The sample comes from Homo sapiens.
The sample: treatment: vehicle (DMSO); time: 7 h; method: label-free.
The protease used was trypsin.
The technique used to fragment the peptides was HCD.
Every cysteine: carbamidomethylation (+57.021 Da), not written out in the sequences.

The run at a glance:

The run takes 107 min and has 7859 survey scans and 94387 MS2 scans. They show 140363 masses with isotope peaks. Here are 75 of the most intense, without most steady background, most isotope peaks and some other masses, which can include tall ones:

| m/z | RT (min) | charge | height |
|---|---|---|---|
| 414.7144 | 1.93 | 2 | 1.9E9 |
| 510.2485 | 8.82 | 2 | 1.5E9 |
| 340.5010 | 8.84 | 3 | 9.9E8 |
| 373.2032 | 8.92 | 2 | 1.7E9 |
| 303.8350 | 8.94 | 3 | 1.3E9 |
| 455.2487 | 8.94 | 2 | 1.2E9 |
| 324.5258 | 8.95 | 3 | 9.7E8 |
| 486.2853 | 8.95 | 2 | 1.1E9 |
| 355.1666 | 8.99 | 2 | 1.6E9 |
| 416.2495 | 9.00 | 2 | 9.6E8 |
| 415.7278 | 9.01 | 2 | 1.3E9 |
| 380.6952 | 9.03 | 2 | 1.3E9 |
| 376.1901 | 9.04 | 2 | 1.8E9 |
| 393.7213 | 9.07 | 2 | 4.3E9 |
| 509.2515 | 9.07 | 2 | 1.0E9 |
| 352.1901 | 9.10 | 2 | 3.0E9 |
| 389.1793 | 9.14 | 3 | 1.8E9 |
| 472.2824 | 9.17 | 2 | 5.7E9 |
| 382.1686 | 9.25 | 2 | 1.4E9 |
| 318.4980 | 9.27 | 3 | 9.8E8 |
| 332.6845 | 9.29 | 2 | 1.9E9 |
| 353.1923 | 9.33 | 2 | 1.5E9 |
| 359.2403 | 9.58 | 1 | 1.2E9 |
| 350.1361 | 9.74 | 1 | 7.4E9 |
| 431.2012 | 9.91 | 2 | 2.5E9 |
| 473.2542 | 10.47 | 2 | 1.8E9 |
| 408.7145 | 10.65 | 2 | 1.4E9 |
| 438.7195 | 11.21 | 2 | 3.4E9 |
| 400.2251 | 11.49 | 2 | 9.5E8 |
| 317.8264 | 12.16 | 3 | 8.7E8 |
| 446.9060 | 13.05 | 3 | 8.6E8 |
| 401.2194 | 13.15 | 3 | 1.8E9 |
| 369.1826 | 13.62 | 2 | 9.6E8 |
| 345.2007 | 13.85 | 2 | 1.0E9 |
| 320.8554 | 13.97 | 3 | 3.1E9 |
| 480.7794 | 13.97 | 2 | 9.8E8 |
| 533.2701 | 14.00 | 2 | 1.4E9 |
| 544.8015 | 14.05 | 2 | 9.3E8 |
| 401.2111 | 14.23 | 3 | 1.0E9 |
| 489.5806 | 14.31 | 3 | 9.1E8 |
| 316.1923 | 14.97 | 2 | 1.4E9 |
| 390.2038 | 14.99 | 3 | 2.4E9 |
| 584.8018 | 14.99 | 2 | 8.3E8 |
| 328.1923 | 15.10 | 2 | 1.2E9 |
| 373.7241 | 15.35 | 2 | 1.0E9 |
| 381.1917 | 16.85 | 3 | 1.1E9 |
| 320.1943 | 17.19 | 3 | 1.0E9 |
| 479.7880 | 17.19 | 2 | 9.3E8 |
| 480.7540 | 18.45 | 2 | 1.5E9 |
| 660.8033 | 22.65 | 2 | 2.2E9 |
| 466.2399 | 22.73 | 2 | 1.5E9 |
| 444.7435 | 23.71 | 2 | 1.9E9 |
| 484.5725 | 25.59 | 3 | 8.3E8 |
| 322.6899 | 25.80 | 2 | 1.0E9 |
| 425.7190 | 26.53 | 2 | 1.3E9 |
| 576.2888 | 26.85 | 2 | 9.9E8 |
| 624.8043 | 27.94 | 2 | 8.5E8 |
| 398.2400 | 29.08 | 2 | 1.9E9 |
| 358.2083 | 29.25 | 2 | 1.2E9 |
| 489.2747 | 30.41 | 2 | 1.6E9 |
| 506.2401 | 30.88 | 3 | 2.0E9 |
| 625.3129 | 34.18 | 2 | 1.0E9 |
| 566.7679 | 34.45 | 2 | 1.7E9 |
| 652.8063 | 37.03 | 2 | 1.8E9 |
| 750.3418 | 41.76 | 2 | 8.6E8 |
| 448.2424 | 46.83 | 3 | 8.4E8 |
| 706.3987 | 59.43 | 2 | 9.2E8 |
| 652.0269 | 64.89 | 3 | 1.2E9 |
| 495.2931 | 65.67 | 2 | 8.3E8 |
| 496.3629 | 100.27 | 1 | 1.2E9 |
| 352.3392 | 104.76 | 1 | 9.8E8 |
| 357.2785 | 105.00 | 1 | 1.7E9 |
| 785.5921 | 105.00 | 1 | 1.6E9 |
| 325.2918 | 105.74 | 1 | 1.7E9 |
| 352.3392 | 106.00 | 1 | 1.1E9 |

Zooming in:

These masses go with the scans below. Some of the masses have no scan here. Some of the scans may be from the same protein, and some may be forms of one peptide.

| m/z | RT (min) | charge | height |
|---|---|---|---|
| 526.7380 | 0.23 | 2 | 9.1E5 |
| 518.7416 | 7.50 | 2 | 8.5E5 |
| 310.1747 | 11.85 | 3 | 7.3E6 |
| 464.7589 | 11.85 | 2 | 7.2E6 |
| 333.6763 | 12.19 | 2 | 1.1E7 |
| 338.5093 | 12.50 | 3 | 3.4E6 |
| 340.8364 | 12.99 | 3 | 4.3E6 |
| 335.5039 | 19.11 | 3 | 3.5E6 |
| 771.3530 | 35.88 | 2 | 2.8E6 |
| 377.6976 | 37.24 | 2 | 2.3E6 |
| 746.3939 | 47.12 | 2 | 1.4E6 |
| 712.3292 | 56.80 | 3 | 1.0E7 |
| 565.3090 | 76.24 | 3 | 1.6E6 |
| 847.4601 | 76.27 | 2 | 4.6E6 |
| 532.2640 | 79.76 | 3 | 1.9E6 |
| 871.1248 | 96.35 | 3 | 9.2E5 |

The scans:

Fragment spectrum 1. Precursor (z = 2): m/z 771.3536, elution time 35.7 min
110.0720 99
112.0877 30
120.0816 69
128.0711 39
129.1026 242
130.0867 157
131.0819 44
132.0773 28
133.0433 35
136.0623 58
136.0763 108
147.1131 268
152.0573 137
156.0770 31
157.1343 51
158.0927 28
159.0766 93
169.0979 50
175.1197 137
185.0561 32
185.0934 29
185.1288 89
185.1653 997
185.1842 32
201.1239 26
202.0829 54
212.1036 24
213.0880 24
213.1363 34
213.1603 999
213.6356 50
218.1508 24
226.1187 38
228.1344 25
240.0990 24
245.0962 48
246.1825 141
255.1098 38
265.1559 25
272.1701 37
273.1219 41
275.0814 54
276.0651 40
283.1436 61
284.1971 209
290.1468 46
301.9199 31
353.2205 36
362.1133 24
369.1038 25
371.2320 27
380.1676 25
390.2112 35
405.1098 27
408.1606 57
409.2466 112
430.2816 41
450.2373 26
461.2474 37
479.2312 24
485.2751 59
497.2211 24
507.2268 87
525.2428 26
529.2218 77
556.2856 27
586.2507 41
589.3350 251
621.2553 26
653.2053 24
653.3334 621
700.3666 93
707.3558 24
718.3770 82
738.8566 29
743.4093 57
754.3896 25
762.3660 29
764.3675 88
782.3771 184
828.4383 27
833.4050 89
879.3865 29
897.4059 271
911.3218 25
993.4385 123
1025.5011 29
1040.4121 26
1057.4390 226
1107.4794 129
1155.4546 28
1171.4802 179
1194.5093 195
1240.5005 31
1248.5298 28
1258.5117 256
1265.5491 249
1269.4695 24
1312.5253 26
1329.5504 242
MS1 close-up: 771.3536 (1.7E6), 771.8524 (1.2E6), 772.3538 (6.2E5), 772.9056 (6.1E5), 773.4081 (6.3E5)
Peptide call: VLASNCDEPM(ox)YVK - confident, 99%
Peak assignments: y_1-H2O 129.1026, y_1-NH3 130.0867, AS-CO internal 131.0819, imm(C(cam)) 133.0433, imm(Y) 136.0763, y_1 147.1131, LA-CO internal 157.1343, AS internal 159.0766, LA internal 185.1288, a_2 185.1653, SN internal 202.0829, b_2 213.1603, PM(ox) internal 245.0962, y_2 246.1825, ASN-H2O internal 255.1098, ASN internal 273.1219, NC internal 275.0814, CD internal 276.0651, b_3 284.1971, b_4-H2O 353.2205, SNC internal 362.1133, b_4 371.2320, CDE internal 405.1098, PM(ox)Y internal 408.1606, y_3 409.2466, b_5 485.2751, y_8-CH4SO(2+) 497.2211, PM(ox)YV internal 507.2268, y_8(2+) 529.2218, y_4 556.2856, y_9(2+) 586.2507, y_5-CH4SO 589.3350, y_5 653.3334, y_6-CH4SO 718.3770, y_6-H2O 764.3675, y_6 782.3771, y_7-CH4SO 833.4050, y_7-H2O 879.3865, y_7 897.4059, y_8-CH4SO 993.4385, y_8-NH3 1040.4121, y_8 1057.4390, y_9-CH4SO 1107.4794, y_9 1171.4802, y_10-CH4SO 1194.5093, y_10-H2O 1240.5005, y_10 1258.5117, y_11-CH4SO 1265.5491, y_11-NH3 1312.5253, y_11 1329.5504

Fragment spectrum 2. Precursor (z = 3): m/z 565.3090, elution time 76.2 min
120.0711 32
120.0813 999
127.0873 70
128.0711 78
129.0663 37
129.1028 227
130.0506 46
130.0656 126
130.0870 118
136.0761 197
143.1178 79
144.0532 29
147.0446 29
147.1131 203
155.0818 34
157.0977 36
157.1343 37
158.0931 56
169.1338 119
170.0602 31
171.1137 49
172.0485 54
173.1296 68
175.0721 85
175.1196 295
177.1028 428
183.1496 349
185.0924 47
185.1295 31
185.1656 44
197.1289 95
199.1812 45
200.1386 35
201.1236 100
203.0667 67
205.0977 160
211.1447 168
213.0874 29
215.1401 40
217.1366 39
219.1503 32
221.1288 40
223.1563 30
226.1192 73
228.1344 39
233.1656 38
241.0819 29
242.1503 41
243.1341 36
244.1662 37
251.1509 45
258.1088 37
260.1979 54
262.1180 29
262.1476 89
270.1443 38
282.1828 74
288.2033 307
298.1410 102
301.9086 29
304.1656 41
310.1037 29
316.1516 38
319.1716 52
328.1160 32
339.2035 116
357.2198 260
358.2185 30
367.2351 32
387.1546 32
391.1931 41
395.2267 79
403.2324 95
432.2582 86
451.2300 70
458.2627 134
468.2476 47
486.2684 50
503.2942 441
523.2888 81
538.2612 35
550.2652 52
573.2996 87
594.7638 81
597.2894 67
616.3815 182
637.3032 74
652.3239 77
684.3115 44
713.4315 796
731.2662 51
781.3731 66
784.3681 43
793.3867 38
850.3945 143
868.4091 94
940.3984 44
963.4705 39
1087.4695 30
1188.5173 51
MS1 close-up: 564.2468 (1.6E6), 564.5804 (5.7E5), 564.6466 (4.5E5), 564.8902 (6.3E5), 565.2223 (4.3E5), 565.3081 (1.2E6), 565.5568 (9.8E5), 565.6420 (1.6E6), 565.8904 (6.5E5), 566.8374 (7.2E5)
Peptide call: PSPIQEESIPIALSGR - confident, 99%
Peak assignments: a_2 157.0977, y_1-NH3 158.0931, y_1 175.1196, b_2 185.0924, PIA internal 282.1828, y_3 319.1716, PIQ internal 339.2035, y_7(2+) 357.2198, a_4 367.2351, QEE internal 387.1546, b_4 395.2267, y_4 432.2582, PIQE internal 468.2476, y_5-NH3 486.2684, y_5 503.2942, b_5 523.2888, PIQEE internal 597.2894, y_6 616.3815, b_6 652.3239, y_7 713.4315, b_7 781.3731, b_8-H2O 850.3945, b_8 868.4091, b_9-H2O 963.4705

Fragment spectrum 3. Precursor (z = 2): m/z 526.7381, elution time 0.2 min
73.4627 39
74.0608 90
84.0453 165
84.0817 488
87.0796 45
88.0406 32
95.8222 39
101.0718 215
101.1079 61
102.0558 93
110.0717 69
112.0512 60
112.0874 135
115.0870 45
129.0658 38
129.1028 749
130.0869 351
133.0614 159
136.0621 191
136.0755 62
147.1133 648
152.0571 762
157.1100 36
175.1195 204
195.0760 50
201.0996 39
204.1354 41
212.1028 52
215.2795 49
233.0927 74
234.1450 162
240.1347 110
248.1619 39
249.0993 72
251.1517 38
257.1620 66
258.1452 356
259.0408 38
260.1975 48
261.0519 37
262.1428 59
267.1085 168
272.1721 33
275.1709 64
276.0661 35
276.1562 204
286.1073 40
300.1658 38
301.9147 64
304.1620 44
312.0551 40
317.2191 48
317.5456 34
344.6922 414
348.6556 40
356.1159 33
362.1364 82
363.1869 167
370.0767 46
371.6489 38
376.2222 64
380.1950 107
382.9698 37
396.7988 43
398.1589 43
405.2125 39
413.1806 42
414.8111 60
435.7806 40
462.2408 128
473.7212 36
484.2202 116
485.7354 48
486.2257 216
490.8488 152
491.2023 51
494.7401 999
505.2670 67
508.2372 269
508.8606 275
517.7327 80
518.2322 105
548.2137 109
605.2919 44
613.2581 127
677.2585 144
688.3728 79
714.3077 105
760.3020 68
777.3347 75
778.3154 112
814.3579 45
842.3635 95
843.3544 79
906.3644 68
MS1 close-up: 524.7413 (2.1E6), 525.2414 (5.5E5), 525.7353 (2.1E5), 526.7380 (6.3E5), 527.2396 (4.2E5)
Peptide call: RM(ox)EDETQK - confident, 99%
Peak assignments: imm(T) 74.0608, imm(E-H2O) 84.0453, imm(K-NH3) 84.0817, imm(D) 88.0406, imm(Q) 101.0718, imm(K) 101.1079, imm(E) 102.0558, imm(R-NH3) 112.0874, y_1-H2O 129.1028, y_1-NH3 130.0869, y_1 147.1133, y_2-H2O 257.1620, y_2-NH3 258.1452, y_2 275.1709, y_3 376.2222, b_4-CH4SO 484.2202, prec-CH4SO(2+) 494.7401, y_4 505.2670, prec-H2O(2+) 517.7327, prec-NH3(2+) 518.2322, b_4 548.2137, b_5-CH4SO 613.2581, b_5 677.2585, b_6-CH4SO 714.3077, b_6-H2O 760.3020, b_6 778.3154, b_7-CH4SO 842.3635, b_7 906.3644

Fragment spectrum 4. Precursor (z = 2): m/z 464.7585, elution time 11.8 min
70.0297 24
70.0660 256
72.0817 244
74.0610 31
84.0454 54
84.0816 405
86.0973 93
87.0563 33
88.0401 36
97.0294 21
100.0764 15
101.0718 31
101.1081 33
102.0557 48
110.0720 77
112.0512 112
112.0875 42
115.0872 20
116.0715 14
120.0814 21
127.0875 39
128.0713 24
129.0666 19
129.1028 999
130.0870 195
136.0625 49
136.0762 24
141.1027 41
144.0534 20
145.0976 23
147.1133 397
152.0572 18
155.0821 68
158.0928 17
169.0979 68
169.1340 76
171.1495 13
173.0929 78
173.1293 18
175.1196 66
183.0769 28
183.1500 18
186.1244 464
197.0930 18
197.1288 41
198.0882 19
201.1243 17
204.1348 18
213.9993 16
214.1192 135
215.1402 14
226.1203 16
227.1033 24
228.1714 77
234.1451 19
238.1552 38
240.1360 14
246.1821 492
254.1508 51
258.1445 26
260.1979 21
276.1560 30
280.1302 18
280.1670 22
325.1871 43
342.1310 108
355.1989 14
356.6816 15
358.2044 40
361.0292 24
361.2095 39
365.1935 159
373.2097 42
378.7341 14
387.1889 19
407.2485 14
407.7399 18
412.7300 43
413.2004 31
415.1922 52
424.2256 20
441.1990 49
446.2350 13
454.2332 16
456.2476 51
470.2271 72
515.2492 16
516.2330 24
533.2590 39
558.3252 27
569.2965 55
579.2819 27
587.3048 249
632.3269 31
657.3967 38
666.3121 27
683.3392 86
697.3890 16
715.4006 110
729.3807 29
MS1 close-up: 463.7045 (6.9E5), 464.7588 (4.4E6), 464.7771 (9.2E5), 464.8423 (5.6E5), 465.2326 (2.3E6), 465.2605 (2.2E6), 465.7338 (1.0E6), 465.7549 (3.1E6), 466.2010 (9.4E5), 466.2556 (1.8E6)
Peptide call: NVKPEDVK - confident, 99%
Peak assignments: imm(P) 70.0660, imm(V) 72.0817, imm(E-H2O) 84.0454, imm(K-NH3) 84.0816, a_1 87.0563, imm(D) 88.0401, imm(K) 101.1081, imm(E) 102.0557, y_1-H2O 129.1028, y_1-NH3 130.0870, y_1 147.1133, a_2 186.1244, b_2-NH3 197.0930, b_2 214.1192, PE internal 227.1033, y_2-H2O 228.1714, y_2 246.1821, b_3-NH3 325.1871, PED internal 342.1310, KPE internal 355.1989, y_6(2+) 358.2044, y_3 361.2095, y_7(2+) 407.7399, PEDV internal 441.1990, prec-NH3(2+) 456.2476, KPED internal 470.2271, y_5-H2O 569.2965, y_5 587.3048, b_6-NH3 666.3121, b_6 683.3392, y_6-H2O 697.3890, y_6 715.4006

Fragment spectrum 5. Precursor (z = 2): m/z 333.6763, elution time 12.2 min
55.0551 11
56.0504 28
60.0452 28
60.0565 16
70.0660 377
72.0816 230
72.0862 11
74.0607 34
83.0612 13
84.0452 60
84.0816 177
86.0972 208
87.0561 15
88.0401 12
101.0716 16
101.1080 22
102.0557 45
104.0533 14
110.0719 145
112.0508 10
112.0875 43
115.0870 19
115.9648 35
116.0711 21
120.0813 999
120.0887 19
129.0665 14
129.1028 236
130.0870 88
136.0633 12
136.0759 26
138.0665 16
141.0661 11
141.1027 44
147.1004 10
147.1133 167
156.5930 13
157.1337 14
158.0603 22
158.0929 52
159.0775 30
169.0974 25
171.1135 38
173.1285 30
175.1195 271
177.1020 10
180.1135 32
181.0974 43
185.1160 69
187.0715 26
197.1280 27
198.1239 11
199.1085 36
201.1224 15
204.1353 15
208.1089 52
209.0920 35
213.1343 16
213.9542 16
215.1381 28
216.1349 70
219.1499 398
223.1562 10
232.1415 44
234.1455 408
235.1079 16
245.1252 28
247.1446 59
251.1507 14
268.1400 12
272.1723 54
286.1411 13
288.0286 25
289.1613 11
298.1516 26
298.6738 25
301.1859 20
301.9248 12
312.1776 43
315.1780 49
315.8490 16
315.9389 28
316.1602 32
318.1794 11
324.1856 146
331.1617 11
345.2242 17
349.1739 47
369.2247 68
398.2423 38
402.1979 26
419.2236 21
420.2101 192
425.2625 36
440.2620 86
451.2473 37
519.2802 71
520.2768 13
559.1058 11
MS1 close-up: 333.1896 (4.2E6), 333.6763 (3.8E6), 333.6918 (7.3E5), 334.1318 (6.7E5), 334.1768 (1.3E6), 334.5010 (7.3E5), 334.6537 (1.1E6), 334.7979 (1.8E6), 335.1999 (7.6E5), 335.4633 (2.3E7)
Peptide call: none found

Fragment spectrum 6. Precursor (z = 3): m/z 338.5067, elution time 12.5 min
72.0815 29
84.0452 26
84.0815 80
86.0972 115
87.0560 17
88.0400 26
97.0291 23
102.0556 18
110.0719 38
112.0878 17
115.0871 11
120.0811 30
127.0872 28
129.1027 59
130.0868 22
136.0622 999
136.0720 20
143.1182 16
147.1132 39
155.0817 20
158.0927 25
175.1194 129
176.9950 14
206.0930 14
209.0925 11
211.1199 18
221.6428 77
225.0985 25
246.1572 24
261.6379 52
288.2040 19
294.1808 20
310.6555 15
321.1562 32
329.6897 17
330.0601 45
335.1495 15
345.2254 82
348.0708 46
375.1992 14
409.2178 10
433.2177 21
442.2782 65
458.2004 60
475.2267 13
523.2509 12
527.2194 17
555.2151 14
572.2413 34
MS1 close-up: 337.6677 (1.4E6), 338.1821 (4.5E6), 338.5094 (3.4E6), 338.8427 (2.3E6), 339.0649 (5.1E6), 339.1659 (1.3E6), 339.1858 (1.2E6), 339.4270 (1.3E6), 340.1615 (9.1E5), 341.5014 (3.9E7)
Peptide call: ARDDNPGLR - fairly confident, 90%
Peak assignments: imm(L/I) 86.0972, imm(N) 87.0560, imm(D) 88.0400, imm(R-NH3) 112.0878, y_1-NH3 158.0927, y_1 175.1194, b_2-NH3 211.1199, y_4(2+) 221.6428, y_2 288.2040, b_6(2+) 335.1495, y_3 345.2254, y_4 442.2782, b_4 458.2004, b_5-NH3 555.2151, b_5 572.2413

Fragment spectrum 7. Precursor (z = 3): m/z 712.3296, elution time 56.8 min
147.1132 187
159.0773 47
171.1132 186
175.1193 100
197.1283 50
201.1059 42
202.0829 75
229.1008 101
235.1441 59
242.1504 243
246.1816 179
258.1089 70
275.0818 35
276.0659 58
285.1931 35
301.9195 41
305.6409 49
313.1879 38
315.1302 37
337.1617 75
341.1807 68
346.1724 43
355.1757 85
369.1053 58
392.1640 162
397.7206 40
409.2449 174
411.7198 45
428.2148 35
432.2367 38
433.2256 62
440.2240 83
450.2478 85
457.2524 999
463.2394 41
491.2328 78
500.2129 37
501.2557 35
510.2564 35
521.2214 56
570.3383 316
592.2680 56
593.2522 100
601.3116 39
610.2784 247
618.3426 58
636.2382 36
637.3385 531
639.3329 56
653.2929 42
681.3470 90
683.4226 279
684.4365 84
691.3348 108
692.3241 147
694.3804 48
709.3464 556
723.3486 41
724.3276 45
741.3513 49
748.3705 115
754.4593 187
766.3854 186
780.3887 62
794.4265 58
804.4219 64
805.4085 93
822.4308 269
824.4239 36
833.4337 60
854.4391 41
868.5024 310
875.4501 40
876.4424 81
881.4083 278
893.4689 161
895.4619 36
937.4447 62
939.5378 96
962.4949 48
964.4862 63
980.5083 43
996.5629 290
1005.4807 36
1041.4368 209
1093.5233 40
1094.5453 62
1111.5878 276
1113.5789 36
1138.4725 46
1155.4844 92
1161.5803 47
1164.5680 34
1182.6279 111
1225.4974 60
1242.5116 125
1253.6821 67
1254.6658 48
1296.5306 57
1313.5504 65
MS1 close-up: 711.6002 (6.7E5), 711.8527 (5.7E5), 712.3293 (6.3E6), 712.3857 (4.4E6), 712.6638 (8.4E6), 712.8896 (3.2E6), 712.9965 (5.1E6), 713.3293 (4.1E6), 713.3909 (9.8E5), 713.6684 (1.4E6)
Relative to scan 1, the neutral mass is about 593.27 Da heavier. The peaks in common include scan 1's y_1, y_2 and y_3.
Peptide call: QAHLCVLASNCDEPMYVK - confident, 99%
Peak assignments: y_1 147.1132, AS internal 159.0773, PM-CO internal 201.1059, SN internal 202.0829, PM internal 229.1008, y_2 246.1816, NC internal 275.0818, CD internal 276.0659, b_5(2+) 305.6409, b_3 337.1617, b_6-H2O(2+) 346.1724, b_6(2+) 355.1757, PMY internal 392.1640, y_3 409.2449, b_7(2+) 411.7198, b_4-H2O 432.2367, b_4-NH3 433.2256, b_4 450.2478, PMYV internal 491.2328, y_8(2+) 521.2214, b_5-H2O 592.2680, b_5-NH3 593.2522, b_5 610.2784, y_5 637.3385, a_6 681.3470, b_6-H2O 691.3348, b_6-NH3 692.3241, b_6 709.3464, y_6-H2O 748.3705, y_6 766.3854, b_7-H2O 804.4219, b_7-NH3 805.4085, b_7 822.4308, b_8-H2O 875.4501, b_8-NH3 876.4424, y_7 881.4083, b_8 893.4689, b_9-H2O 962.4949, b_9 980.5083, y_8 1041.4368, b_10 1094.5453, y_9 1155.4844, y_10-NH3 1225.4974, y_10 1242.5116, y_11-NH3 1296.5306, y_11 1313.5504
Apparently also in the isolation window: GIAADGANALLPANR, 2+, precursor 712.39. Ions: b_2 171.1132, y_1 175.1193, b_3 242.1504, b_4 313.1879, b_5 428.2148, y_4 457.2524, y_5 570.3383, y_6 683.4226, b_9 741.3513, y_7 754.4593, b_10 854.4391, y_8 868.5024, y_9 939.5378, y_10 996.5629, y_11 1111.5878, y_12 1182.6279

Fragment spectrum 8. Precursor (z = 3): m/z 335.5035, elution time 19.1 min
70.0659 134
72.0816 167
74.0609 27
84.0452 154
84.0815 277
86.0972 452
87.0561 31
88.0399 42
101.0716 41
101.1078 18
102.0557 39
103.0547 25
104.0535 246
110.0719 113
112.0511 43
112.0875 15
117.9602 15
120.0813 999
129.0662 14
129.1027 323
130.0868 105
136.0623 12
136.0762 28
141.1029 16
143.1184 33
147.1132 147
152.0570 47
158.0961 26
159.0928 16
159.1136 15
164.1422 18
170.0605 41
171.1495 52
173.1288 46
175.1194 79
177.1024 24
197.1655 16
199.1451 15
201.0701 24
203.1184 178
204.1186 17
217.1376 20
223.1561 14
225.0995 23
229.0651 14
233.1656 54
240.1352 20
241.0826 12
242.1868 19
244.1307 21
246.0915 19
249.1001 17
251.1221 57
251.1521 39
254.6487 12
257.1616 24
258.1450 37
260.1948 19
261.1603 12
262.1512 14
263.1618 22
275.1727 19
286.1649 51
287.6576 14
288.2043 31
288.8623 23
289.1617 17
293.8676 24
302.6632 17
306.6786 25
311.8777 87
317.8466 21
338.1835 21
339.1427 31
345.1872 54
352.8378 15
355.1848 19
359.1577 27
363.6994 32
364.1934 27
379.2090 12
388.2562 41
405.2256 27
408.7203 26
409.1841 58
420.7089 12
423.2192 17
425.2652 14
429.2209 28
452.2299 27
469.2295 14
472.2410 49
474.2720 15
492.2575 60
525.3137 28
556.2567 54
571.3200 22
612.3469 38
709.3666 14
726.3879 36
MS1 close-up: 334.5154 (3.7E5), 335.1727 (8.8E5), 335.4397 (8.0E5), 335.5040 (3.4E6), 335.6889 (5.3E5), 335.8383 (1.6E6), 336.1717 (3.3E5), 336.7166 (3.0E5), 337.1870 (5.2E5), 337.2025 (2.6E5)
Peptide call: FMNSHLQK - confident, 98%
Peak assignments: y_1(2+) 74.0609, imm(Q-NH3) 84.0452, imm(K-NH3) 84.0815, imm(L/I) 86.0972, imm(N) 87.0561, imm(Q) 101.0716, imm(K) 101.1078, imm(M) 104.0535, imm(H) 110.0719, imm(F) 120.0813, y_1-H2O 129.1027, y_1-NH3 130.0868, y_1 147.1132, HL-CO internal 223.1561, SH internal 225.0995, MN internal 246.0915, a_2 251.1221, HL internal 251.1521, y_4-NH3(2+) 254.6487, y_2-H2O 257.1616, y_2-NH3 258.1450, y_4(2+) 263.1618, y_2 275.1727, y_5(2+) 306.6786, SHL internal 338.1835, NSH internal 339.1427, y_6-NH3(2+) 355.1848, y_6(2+) 363.6994, HLQ internal 379.2090, y_3 388.2562, y_7-NH3(2+) 420.7089, y_7(2+) 429.2209, NSHL internal 452.2299, y_4 525.3137, y_5 612.3469, y_6-NH3 709.3666, y_6 726.3879

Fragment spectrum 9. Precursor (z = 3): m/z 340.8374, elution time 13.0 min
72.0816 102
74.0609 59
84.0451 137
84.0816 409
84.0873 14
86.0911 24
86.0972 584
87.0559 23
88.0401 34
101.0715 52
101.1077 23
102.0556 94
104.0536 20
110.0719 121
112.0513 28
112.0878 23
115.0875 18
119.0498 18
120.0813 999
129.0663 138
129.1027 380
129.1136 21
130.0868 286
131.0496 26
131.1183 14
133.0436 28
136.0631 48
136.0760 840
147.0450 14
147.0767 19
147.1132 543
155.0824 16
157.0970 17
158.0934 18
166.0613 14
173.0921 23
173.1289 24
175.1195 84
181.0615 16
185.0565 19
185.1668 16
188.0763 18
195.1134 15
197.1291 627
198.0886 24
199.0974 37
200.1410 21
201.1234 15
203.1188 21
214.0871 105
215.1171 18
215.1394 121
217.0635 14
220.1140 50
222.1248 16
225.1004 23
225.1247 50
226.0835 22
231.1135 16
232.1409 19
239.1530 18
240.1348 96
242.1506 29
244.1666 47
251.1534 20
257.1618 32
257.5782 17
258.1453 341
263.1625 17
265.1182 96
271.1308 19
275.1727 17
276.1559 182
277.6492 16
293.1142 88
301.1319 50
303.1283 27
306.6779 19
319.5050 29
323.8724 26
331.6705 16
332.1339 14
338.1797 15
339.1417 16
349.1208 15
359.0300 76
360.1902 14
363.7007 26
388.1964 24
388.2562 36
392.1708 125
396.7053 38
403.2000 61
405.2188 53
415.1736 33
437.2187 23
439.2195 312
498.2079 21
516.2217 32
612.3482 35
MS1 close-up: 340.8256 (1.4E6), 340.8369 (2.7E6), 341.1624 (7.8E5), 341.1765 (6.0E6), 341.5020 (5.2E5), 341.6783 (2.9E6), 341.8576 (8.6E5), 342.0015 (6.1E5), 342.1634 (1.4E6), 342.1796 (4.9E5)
Compared with scan 8, the neutral mass is about 16.00 Da heavier. The peaks in common include scan 8's y_1, y_1(2+), y_2, y_3, y_4(2+), y_5, y_5(2+) and y_6(2+). Moved by the same mass, divided by the ion's charge: scan 8's y_7(2+) to 437.2187.
Peptide call: FM(ox)NSHLQK - confident, 99%
Peak assignments: y_1(2+) 74.0609, imm(Q-NH3) 84.0451, imm(K-NH3) 84.0816, imm(L/I) 86.0972, imm(N) 87.0559, imm(Q) 101.0715, imm(K) 101.1077, imm(M) 104.0536, imm(H) 110.0719, imm(F) 120.0813, y_1-H2O 129.1027, y_1-NH3 130.0868, y_1 147.1132, b_2-CH4SO 231.1135, y_2-H2O 257.1618, y_2-NH3 258.1453, y_4(2+) 263.1625, y_2 275.1727, y_5(2+) 306.6779, prec-CH4SO(3+) 319.5050, NSH internal 339.1417, M(ox)NS internal 349.1208, y_6(2+) 363.7007, y_3 388.2562, y_7-CH4SO(2+) 405.2188, y_7(2+) 437.2187, y_5 612.3482

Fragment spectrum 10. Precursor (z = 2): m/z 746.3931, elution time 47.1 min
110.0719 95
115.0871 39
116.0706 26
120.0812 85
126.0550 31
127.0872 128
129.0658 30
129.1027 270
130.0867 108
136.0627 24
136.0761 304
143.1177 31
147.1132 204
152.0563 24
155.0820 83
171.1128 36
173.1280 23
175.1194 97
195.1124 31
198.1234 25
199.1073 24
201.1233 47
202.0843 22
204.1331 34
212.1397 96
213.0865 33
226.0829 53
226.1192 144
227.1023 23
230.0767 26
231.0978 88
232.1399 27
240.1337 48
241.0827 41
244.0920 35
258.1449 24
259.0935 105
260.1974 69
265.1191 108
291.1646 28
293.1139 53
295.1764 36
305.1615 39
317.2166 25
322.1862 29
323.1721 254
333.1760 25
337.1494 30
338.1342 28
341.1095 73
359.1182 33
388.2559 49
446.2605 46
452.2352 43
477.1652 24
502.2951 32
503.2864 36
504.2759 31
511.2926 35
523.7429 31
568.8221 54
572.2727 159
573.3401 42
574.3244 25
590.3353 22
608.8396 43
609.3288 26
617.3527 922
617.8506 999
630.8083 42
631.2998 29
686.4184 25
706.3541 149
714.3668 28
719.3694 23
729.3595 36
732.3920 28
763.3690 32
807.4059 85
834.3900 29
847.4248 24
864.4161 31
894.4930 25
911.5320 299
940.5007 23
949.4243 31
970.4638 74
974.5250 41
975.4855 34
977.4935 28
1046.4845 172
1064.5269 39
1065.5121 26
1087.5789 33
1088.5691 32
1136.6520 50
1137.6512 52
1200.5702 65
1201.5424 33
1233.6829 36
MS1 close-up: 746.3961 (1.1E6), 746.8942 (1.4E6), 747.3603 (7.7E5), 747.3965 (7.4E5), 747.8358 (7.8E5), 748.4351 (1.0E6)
Peptide call: EEPPQPQLANGALK - confident, 99%
Peak assignments: y_1-H2O 129.1027, y_1-NH3 130.0867, y_1 147.1132, a_2 231.0978, b_2-H2O 241.0827, b_2 259.0935, y_2 260.1974, PPQ internal 323.1721, b_3-H2O 338.1342, y_4 388.2559, y_5 502.2951, y_11(2+) 568.8221, y_6 573.3401, y_12-NH3(2+) 608.8396, y_12(2+) 617.3527, y_12(2+)+i 617.8506, y_7 686.4184, y_9-NH3 894.4930, y_9 911.5320, y_11 1136.6520, y_11+i 1137.6512, y_12 1233.6829
Apparently also in the isolation window: ENDYYTPTGEFR, 2+, precursor 746.32. Ions: y_1 175.1194, b_2 244.0920, y_2 322.1862, b_3 359.1182, y_6 706.3541, y_7 807.4059, y_8 970.4638

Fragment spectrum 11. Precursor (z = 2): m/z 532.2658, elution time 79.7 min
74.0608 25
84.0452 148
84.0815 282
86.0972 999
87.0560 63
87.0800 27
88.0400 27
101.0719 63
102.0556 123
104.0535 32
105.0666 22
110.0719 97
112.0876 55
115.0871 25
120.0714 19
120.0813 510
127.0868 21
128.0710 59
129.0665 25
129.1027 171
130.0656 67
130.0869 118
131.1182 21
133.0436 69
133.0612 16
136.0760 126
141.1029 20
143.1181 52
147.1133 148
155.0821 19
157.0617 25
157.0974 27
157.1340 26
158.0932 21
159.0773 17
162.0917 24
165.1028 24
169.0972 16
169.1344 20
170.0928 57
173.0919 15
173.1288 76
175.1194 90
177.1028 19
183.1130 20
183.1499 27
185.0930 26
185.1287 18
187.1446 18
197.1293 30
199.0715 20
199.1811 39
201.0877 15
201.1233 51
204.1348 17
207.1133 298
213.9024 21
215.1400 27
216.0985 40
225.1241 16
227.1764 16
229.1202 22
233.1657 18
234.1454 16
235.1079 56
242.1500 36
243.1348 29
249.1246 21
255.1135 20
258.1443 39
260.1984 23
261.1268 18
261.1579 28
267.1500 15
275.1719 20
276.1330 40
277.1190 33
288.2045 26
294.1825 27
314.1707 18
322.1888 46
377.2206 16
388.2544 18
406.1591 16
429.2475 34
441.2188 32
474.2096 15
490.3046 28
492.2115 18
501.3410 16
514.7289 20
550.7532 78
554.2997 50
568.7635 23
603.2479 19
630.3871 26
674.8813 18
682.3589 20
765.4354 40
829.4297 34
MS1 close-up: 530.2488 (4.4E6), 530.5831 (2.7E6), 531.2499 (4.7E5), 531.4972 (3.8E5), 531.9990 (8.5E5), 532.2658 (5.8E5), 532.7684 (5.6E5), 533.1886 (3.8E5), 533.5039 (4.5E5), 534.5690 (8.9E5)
Peptide call: SFFQIM(ox)FK - confident, 99%
Peak assignments: imm(Q-NH3) 84.0452, imm(K-NH3) 84.0815, imm(L/I) 86.0972, imm(Q) 101.0719, imm(M) 104.0535, imm(F) 120.0813, y_1-H2O 129.1027, y_1-NH3 130.0869, y_1 147.1133, a_2 207.1133, b_2 235.1079, QI internal 242.1500, IM(ox) internal 261.1268, FQ internal 276.1330, y_2 294.1825, y_3-CH4SO 377.2206, y_3 441.2188, y_4-CH4SO 490.3046, y_4 554.2997, y_5 682.3589, y_6-CH4SO 765.4354, y_6 829.4297
Apparently also in the isolation window: SQFEELCAELLQK, 3+, precursor 532.26. Ions: b_2 216.0985, y_2 275.1719, y_3 388.2544, b_4 492.2115, y_4 501.3410, y_5 630.3871

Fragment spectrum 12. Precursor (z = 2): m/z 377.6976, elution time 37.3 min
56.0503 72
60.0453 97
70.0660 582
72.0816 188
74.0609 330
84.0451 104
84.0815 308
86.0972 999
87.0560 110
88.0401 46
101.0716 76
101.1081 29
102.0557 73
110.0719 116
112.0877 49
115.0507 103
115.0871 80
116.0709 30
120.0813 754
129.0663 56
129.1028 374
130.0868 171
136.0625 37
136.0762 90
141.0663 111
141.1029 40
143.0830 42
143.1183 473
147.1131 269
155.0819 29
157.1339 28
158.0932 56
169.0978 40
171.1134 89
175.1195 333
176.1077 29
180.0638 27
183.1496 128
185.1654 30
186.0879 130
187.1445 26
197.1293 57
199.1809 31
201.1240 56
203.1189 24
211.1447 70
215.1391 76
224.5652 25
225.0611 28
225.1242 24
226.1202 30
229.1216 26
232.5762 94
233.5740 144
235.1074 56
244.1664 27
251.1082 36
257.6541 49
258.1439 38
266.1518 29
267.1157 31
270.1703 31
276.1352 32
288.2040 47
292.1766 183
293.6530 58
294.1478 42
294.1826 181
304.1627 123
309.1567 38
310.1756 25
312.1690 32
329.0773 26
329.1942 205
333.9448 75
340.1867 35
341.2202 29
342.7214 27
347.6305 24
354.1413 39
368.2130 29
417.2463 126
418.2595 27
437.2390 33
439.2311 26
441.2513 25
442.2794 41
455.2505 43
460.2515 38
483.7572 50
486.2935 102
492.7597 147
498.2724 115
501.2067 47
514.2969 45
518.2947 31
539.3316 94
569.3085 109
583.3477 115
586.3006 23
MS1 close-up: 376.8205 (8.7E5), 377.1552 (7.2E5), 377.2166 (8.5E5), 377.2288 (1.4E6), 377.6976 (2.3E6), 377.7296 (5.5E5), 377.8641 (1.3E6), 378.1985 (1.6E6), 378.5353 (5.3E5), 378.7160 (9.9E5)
Peptide call: GGAAGFFK - confident, 99%
Peak assignments: imm(K-NH3) 84.0815, a_2 87.0560, imm(K) 101.1081, b_2 115.0507, imm(F) 120.0813, y_1-H2O 129.1028, y_1-NH3 130.0868, y_1 147.1131, a_3 158.0932, b_3 186.0879, AGF internal 276.1352, y_2 294.1826, y_3 441.2513, y_4 498.2724, y_5 569.3085

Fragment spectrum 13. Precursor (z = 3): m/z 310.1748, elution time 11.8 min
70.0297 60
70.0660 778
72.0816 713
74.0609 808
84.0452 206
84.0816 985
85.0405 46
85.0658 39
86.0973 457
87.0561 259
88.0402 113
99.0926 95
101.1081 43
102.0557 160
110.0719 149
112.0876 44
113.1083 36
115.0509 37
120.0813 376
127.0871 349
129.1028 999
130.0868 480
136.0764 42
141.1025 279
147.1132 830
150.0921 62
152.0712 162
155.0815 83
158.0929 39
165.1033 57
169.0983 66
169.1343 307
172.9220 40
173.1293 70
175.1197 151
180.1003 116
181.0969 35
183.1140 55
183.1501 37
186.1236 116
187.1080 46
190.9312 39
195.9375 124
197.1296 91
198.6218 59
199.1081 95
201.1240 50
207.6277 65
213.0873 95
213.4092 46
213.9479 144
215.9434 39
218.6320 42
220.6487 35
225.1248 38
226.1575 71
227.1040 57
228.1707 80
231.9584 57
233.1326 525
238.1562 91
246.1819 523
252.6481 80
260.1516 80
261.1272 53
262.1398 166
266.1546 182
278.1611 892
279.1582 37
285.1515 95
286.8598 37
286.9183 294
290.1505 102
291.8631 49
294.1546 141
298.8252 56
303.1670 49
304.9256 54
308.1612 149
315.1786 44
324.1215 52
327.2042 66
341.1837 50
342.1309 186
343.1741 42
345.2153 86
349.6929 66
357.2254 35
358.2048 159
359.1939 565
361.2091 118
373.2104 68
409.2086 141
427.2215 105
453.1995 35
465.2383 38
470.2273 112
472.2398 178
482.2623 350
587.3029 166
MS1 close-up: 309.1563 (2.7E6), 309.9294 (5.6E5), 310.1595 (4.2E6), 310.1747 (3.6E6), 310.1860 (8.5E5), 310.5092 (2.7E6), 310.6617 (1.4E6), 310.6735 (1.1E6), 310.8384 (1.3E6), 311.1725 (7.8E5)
The same neutral mass as scan 4, at another charge and at about the same time. Shared peaks include scan 4's y_1, y_2, y_3, y_5 and y_6(2+).
Peptide call: NVKPEDVK - confident, 98%
Peak assignments: imm(P) 70.0660, imm(V) 72.0816, y_1(2+) 74.0609, imm(E-H2O) 84.0452, imm(K-NH3) 84.0816, a_1 87.0561, imm(D) 88.0402, imm(K) 101.1081, imm(E) 102.0557, y_1-H2O 129.1028, y_1-NH3 130.0868, y_1 147.1132, a_2 186.1236, y_2-H2O 228.1707, y_2 246.1819, y_5-H2O(2+) 285.1515, y_5(2+) 294.1546, PED-H2O internal 324.1215, PED internal 342.1309, y_6-NH3(2+) 349.6929, y_6(2+) 358.2048, y_3 361.2091, KPED internal 470.2273, y_4-H2O 472.2398, y_5 587.3029

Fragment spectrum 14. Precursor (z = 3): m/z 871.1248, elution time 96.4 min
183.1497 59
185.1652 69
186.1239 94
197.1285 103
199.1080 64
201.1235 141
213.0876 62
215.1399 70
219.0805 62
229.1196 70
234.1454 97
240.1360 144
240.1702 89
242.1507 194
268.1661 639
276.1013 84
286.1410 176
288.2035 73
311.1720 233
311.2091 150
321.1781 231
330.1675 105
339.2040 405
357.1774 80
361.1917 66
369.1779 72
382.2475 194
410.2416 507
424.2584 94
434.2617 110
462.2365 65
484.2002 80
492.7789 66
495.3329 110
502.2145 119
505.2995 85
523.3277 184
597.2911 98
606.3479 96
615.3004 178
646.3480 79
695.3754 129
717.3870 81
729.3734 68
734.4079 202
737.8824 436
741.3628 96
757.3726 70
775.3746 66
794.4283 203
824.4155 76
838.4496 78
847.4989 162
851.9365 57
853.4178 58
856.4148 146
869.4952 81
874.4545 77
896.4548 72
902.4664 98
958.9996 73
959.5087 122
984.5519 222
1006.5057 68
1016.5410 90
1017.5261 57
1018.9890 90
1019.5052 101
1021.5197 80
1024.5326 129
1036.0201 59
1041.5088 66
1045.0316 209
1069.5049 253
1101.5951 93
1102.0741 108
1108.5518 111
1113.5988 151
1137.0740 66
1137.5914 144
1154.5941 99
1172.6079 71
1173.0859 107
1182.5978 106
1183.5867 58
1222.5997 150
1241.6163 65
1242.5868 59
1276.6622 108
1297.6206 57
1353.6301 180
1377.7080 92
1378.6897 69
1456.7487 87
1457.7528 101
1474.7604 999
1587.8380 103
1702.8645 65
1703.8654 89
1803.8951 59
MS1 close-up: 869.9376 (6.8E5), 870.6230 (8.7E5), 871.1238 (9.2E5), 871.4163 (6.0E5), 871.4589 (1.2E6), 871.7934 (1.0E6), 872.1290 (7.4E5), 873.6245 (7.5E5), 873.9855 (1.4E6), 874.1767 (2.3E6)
Peptide call: PAVAALGDLTDLPTYEHIQTALSSK - confident, 99%
Peak assignments: LT-H2O internal 197.1285, PT internal 199.1080, LS internal 201.1235, LT internal 215.1399, DL internal 229.1196, y_2 234.1454, a_3 240.1702, IQ internal 242.1507, b_3 268.1661, LGD internal 286.1410, a_4 311.2091, y_3 321.1781, DLT internal 330.1675, b_4 339.2040, ALGD internal 357.1774, a_5 382.2475, b_5 410.2416, y_4 434.2617, y_9(2+) 492.7789, a_6 495.3329, y_5 505.2995, b_6 523.3277, y_6 606.3479, b_8 695.3754, y_7-NH3 717.3870, y_13-NH3(2+) 729.3734, y_7 734.4079, y_13(2+) 737.8824, PTYEHI internal 741.3628, y_14(2+) 794.4283, y_8 847.4989, y_15(2+) 851.9365, y_16(2+) 902.4664, y_17(2+) 958.9996, y_17(2+)+i 959.5087, y_9 984.5519, b_11 1024.5326, y_19-H2O(2+) 1036.0201, y_19(2+) 1045.0316, y_10 1113.5988, b_22-NH3(2+) 1137.5914, y_22(2+) 1172.6079, y_11 1276.6622, y_12 1377.7080, y_13-H2O 1456.7487, y_13-H2O+i 1457.7528, y_13 1474.7604, y_14 1587.8380, y_15 1702.8645, y_15+i 1703.8654

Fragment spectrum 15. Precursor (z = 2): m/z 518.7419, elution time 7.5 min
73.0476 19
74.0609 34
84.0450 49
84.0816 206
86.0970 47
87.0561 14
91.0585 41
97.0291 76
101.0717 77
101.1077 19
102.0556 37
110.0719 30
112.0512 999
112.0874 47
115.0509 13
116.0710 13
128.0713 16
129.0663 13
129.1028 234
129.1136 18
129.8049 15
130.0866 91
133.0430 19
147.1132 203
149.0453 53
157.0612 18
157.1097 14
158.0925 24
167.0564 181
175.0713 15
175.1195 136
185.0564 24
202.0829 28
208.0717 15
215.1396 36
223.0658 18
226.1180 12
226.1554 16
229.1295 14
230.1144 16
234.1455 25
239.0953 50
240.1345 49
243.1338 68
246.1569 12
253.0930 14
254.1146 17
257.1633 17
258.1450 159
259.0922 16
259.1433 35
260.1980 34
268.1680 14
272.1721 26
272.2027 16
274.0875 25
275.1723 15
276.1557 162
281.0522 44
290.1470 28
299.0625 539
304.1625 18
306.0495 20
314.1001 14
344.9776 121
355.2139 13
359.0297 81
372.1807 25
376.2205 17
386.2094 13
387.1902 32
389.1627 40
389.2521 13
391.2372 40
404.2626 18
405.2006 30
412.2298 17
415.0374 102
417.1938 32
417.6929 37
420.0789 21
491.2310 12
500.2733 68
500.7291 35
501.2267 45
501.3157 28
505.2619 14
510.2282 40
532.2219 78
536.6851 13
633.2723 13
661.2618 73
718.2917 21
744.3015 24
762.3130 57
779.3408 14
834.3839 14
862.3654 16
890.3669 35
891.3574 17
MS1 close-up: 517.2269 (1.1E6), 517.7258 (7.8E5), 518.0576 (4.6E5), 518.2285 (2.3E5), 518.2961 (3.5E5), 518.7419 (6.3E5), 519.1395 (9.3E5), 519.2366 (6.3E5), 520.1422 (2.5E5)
Compared with scan 3, this peptide measures about 15.99 Da lighter. Shared peaks include that scan's y_1, y_2, y_3 and y_4. Moved by the same mass: that scan's b_4 to 532.2219, b_5 to 661.2618, b_6 to 762.3130, b_7 to 890.3669.
Peptide call: RMEDETQK - confident, 99%
Peak assignments: imm(T) 74.0609, imm(E-H2O) 84.0450, imm(K-NH3) 84.0816, imm(Q) 101.0717, imm(K) 101.1077, imm(E) 102.0556, imm(R-NH3) 112.0874, y_1-H2O 129.1028, a_1 129.1136, y_1-NH3 130.0866, y_1 147.1132, y_2-H2O 257.1633, y_2-NH3 258.1450, y_2 275.1723, y_3 376.2205, b_3 417.1938, y_4 505.2619, prec-NH3(2+) 510.2282, b_4 532.2219, a_5 633.2723, b_5 661.2618, b_6-H2O 744.3015, b_6 762.3130, y_7-H2O 862.3654, b_7 890.3669

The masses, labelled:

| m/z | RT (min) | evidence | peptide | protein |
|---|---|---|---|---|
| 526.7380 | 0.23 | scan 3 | RM(ox)EDETQK | PITPNB |
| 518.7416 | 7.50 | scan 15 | RMEDETQK | PITPNB |
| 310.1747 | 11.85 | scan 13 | NVKPEDVK | PMPCA |
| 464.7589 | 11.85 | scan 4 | NVKPEDVK | PMPCA |
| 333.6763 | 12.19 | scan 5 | unknown | - |
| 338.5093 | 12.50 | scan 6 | ARDDNPGLR | RCL1 |
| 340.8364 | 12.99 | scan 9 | FM(ox)NSHLQK | DDX6 |
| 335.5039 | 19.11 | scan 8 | FMNSHLQK | DDX6 |
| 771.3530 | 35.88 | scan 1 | VLASNCDEPM(ox)YVK | RPS12 |
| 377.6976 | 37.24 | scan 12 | GGAAGFFK | VPS13A |
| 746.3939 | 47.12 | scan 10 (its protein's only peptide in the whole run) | EEPPQPQLANGALK | RAB5IF (rests on one peptide) |
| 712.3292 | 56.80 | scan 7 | QAHLCVLASNCDEPMYVK | RPS12 |
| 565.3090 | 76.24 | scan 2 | PSPIQEESIPIALSGR | DDX6 |
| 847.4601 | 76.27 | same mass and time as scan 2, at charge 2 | PSPIQEESIPIALSGR | DDX6 |
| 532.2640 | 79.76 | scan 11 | SFFQIM(ox)FK | RCL1 |
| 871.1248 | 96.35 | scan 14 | PAVAALGDLTDLPTYEHIQTALSSK | PMPCA |

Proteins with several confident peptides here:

- Scans 1 and 7: 2 peptides of Small ribosomal subunit protein eS12 (RPS12, P25398). These scans cover residues 46-63 of its 132 residues.
- Scans 2, 8 and 9: 2 peptides of Probable ATP-dependent RNA helicase DDX6 (DDX6, P26196). These scans cover residues 119-134 and 287-294 of its 483 residues.
- Scans 4, 13 and 14: 2 peptides of Mitochondrial-processing peptidase subunit alpha (PMPCA, Q10713). These scans cover residues 471-478 and 489-513 of its 525 residues.
- Scans 6 and 11: 2 peptides of RNA 3'-terminal phosphate cyclase-like protein (RCL1, Q9Y2P8). These scans cover residues 37-45 and 333-340 of its 373 residues.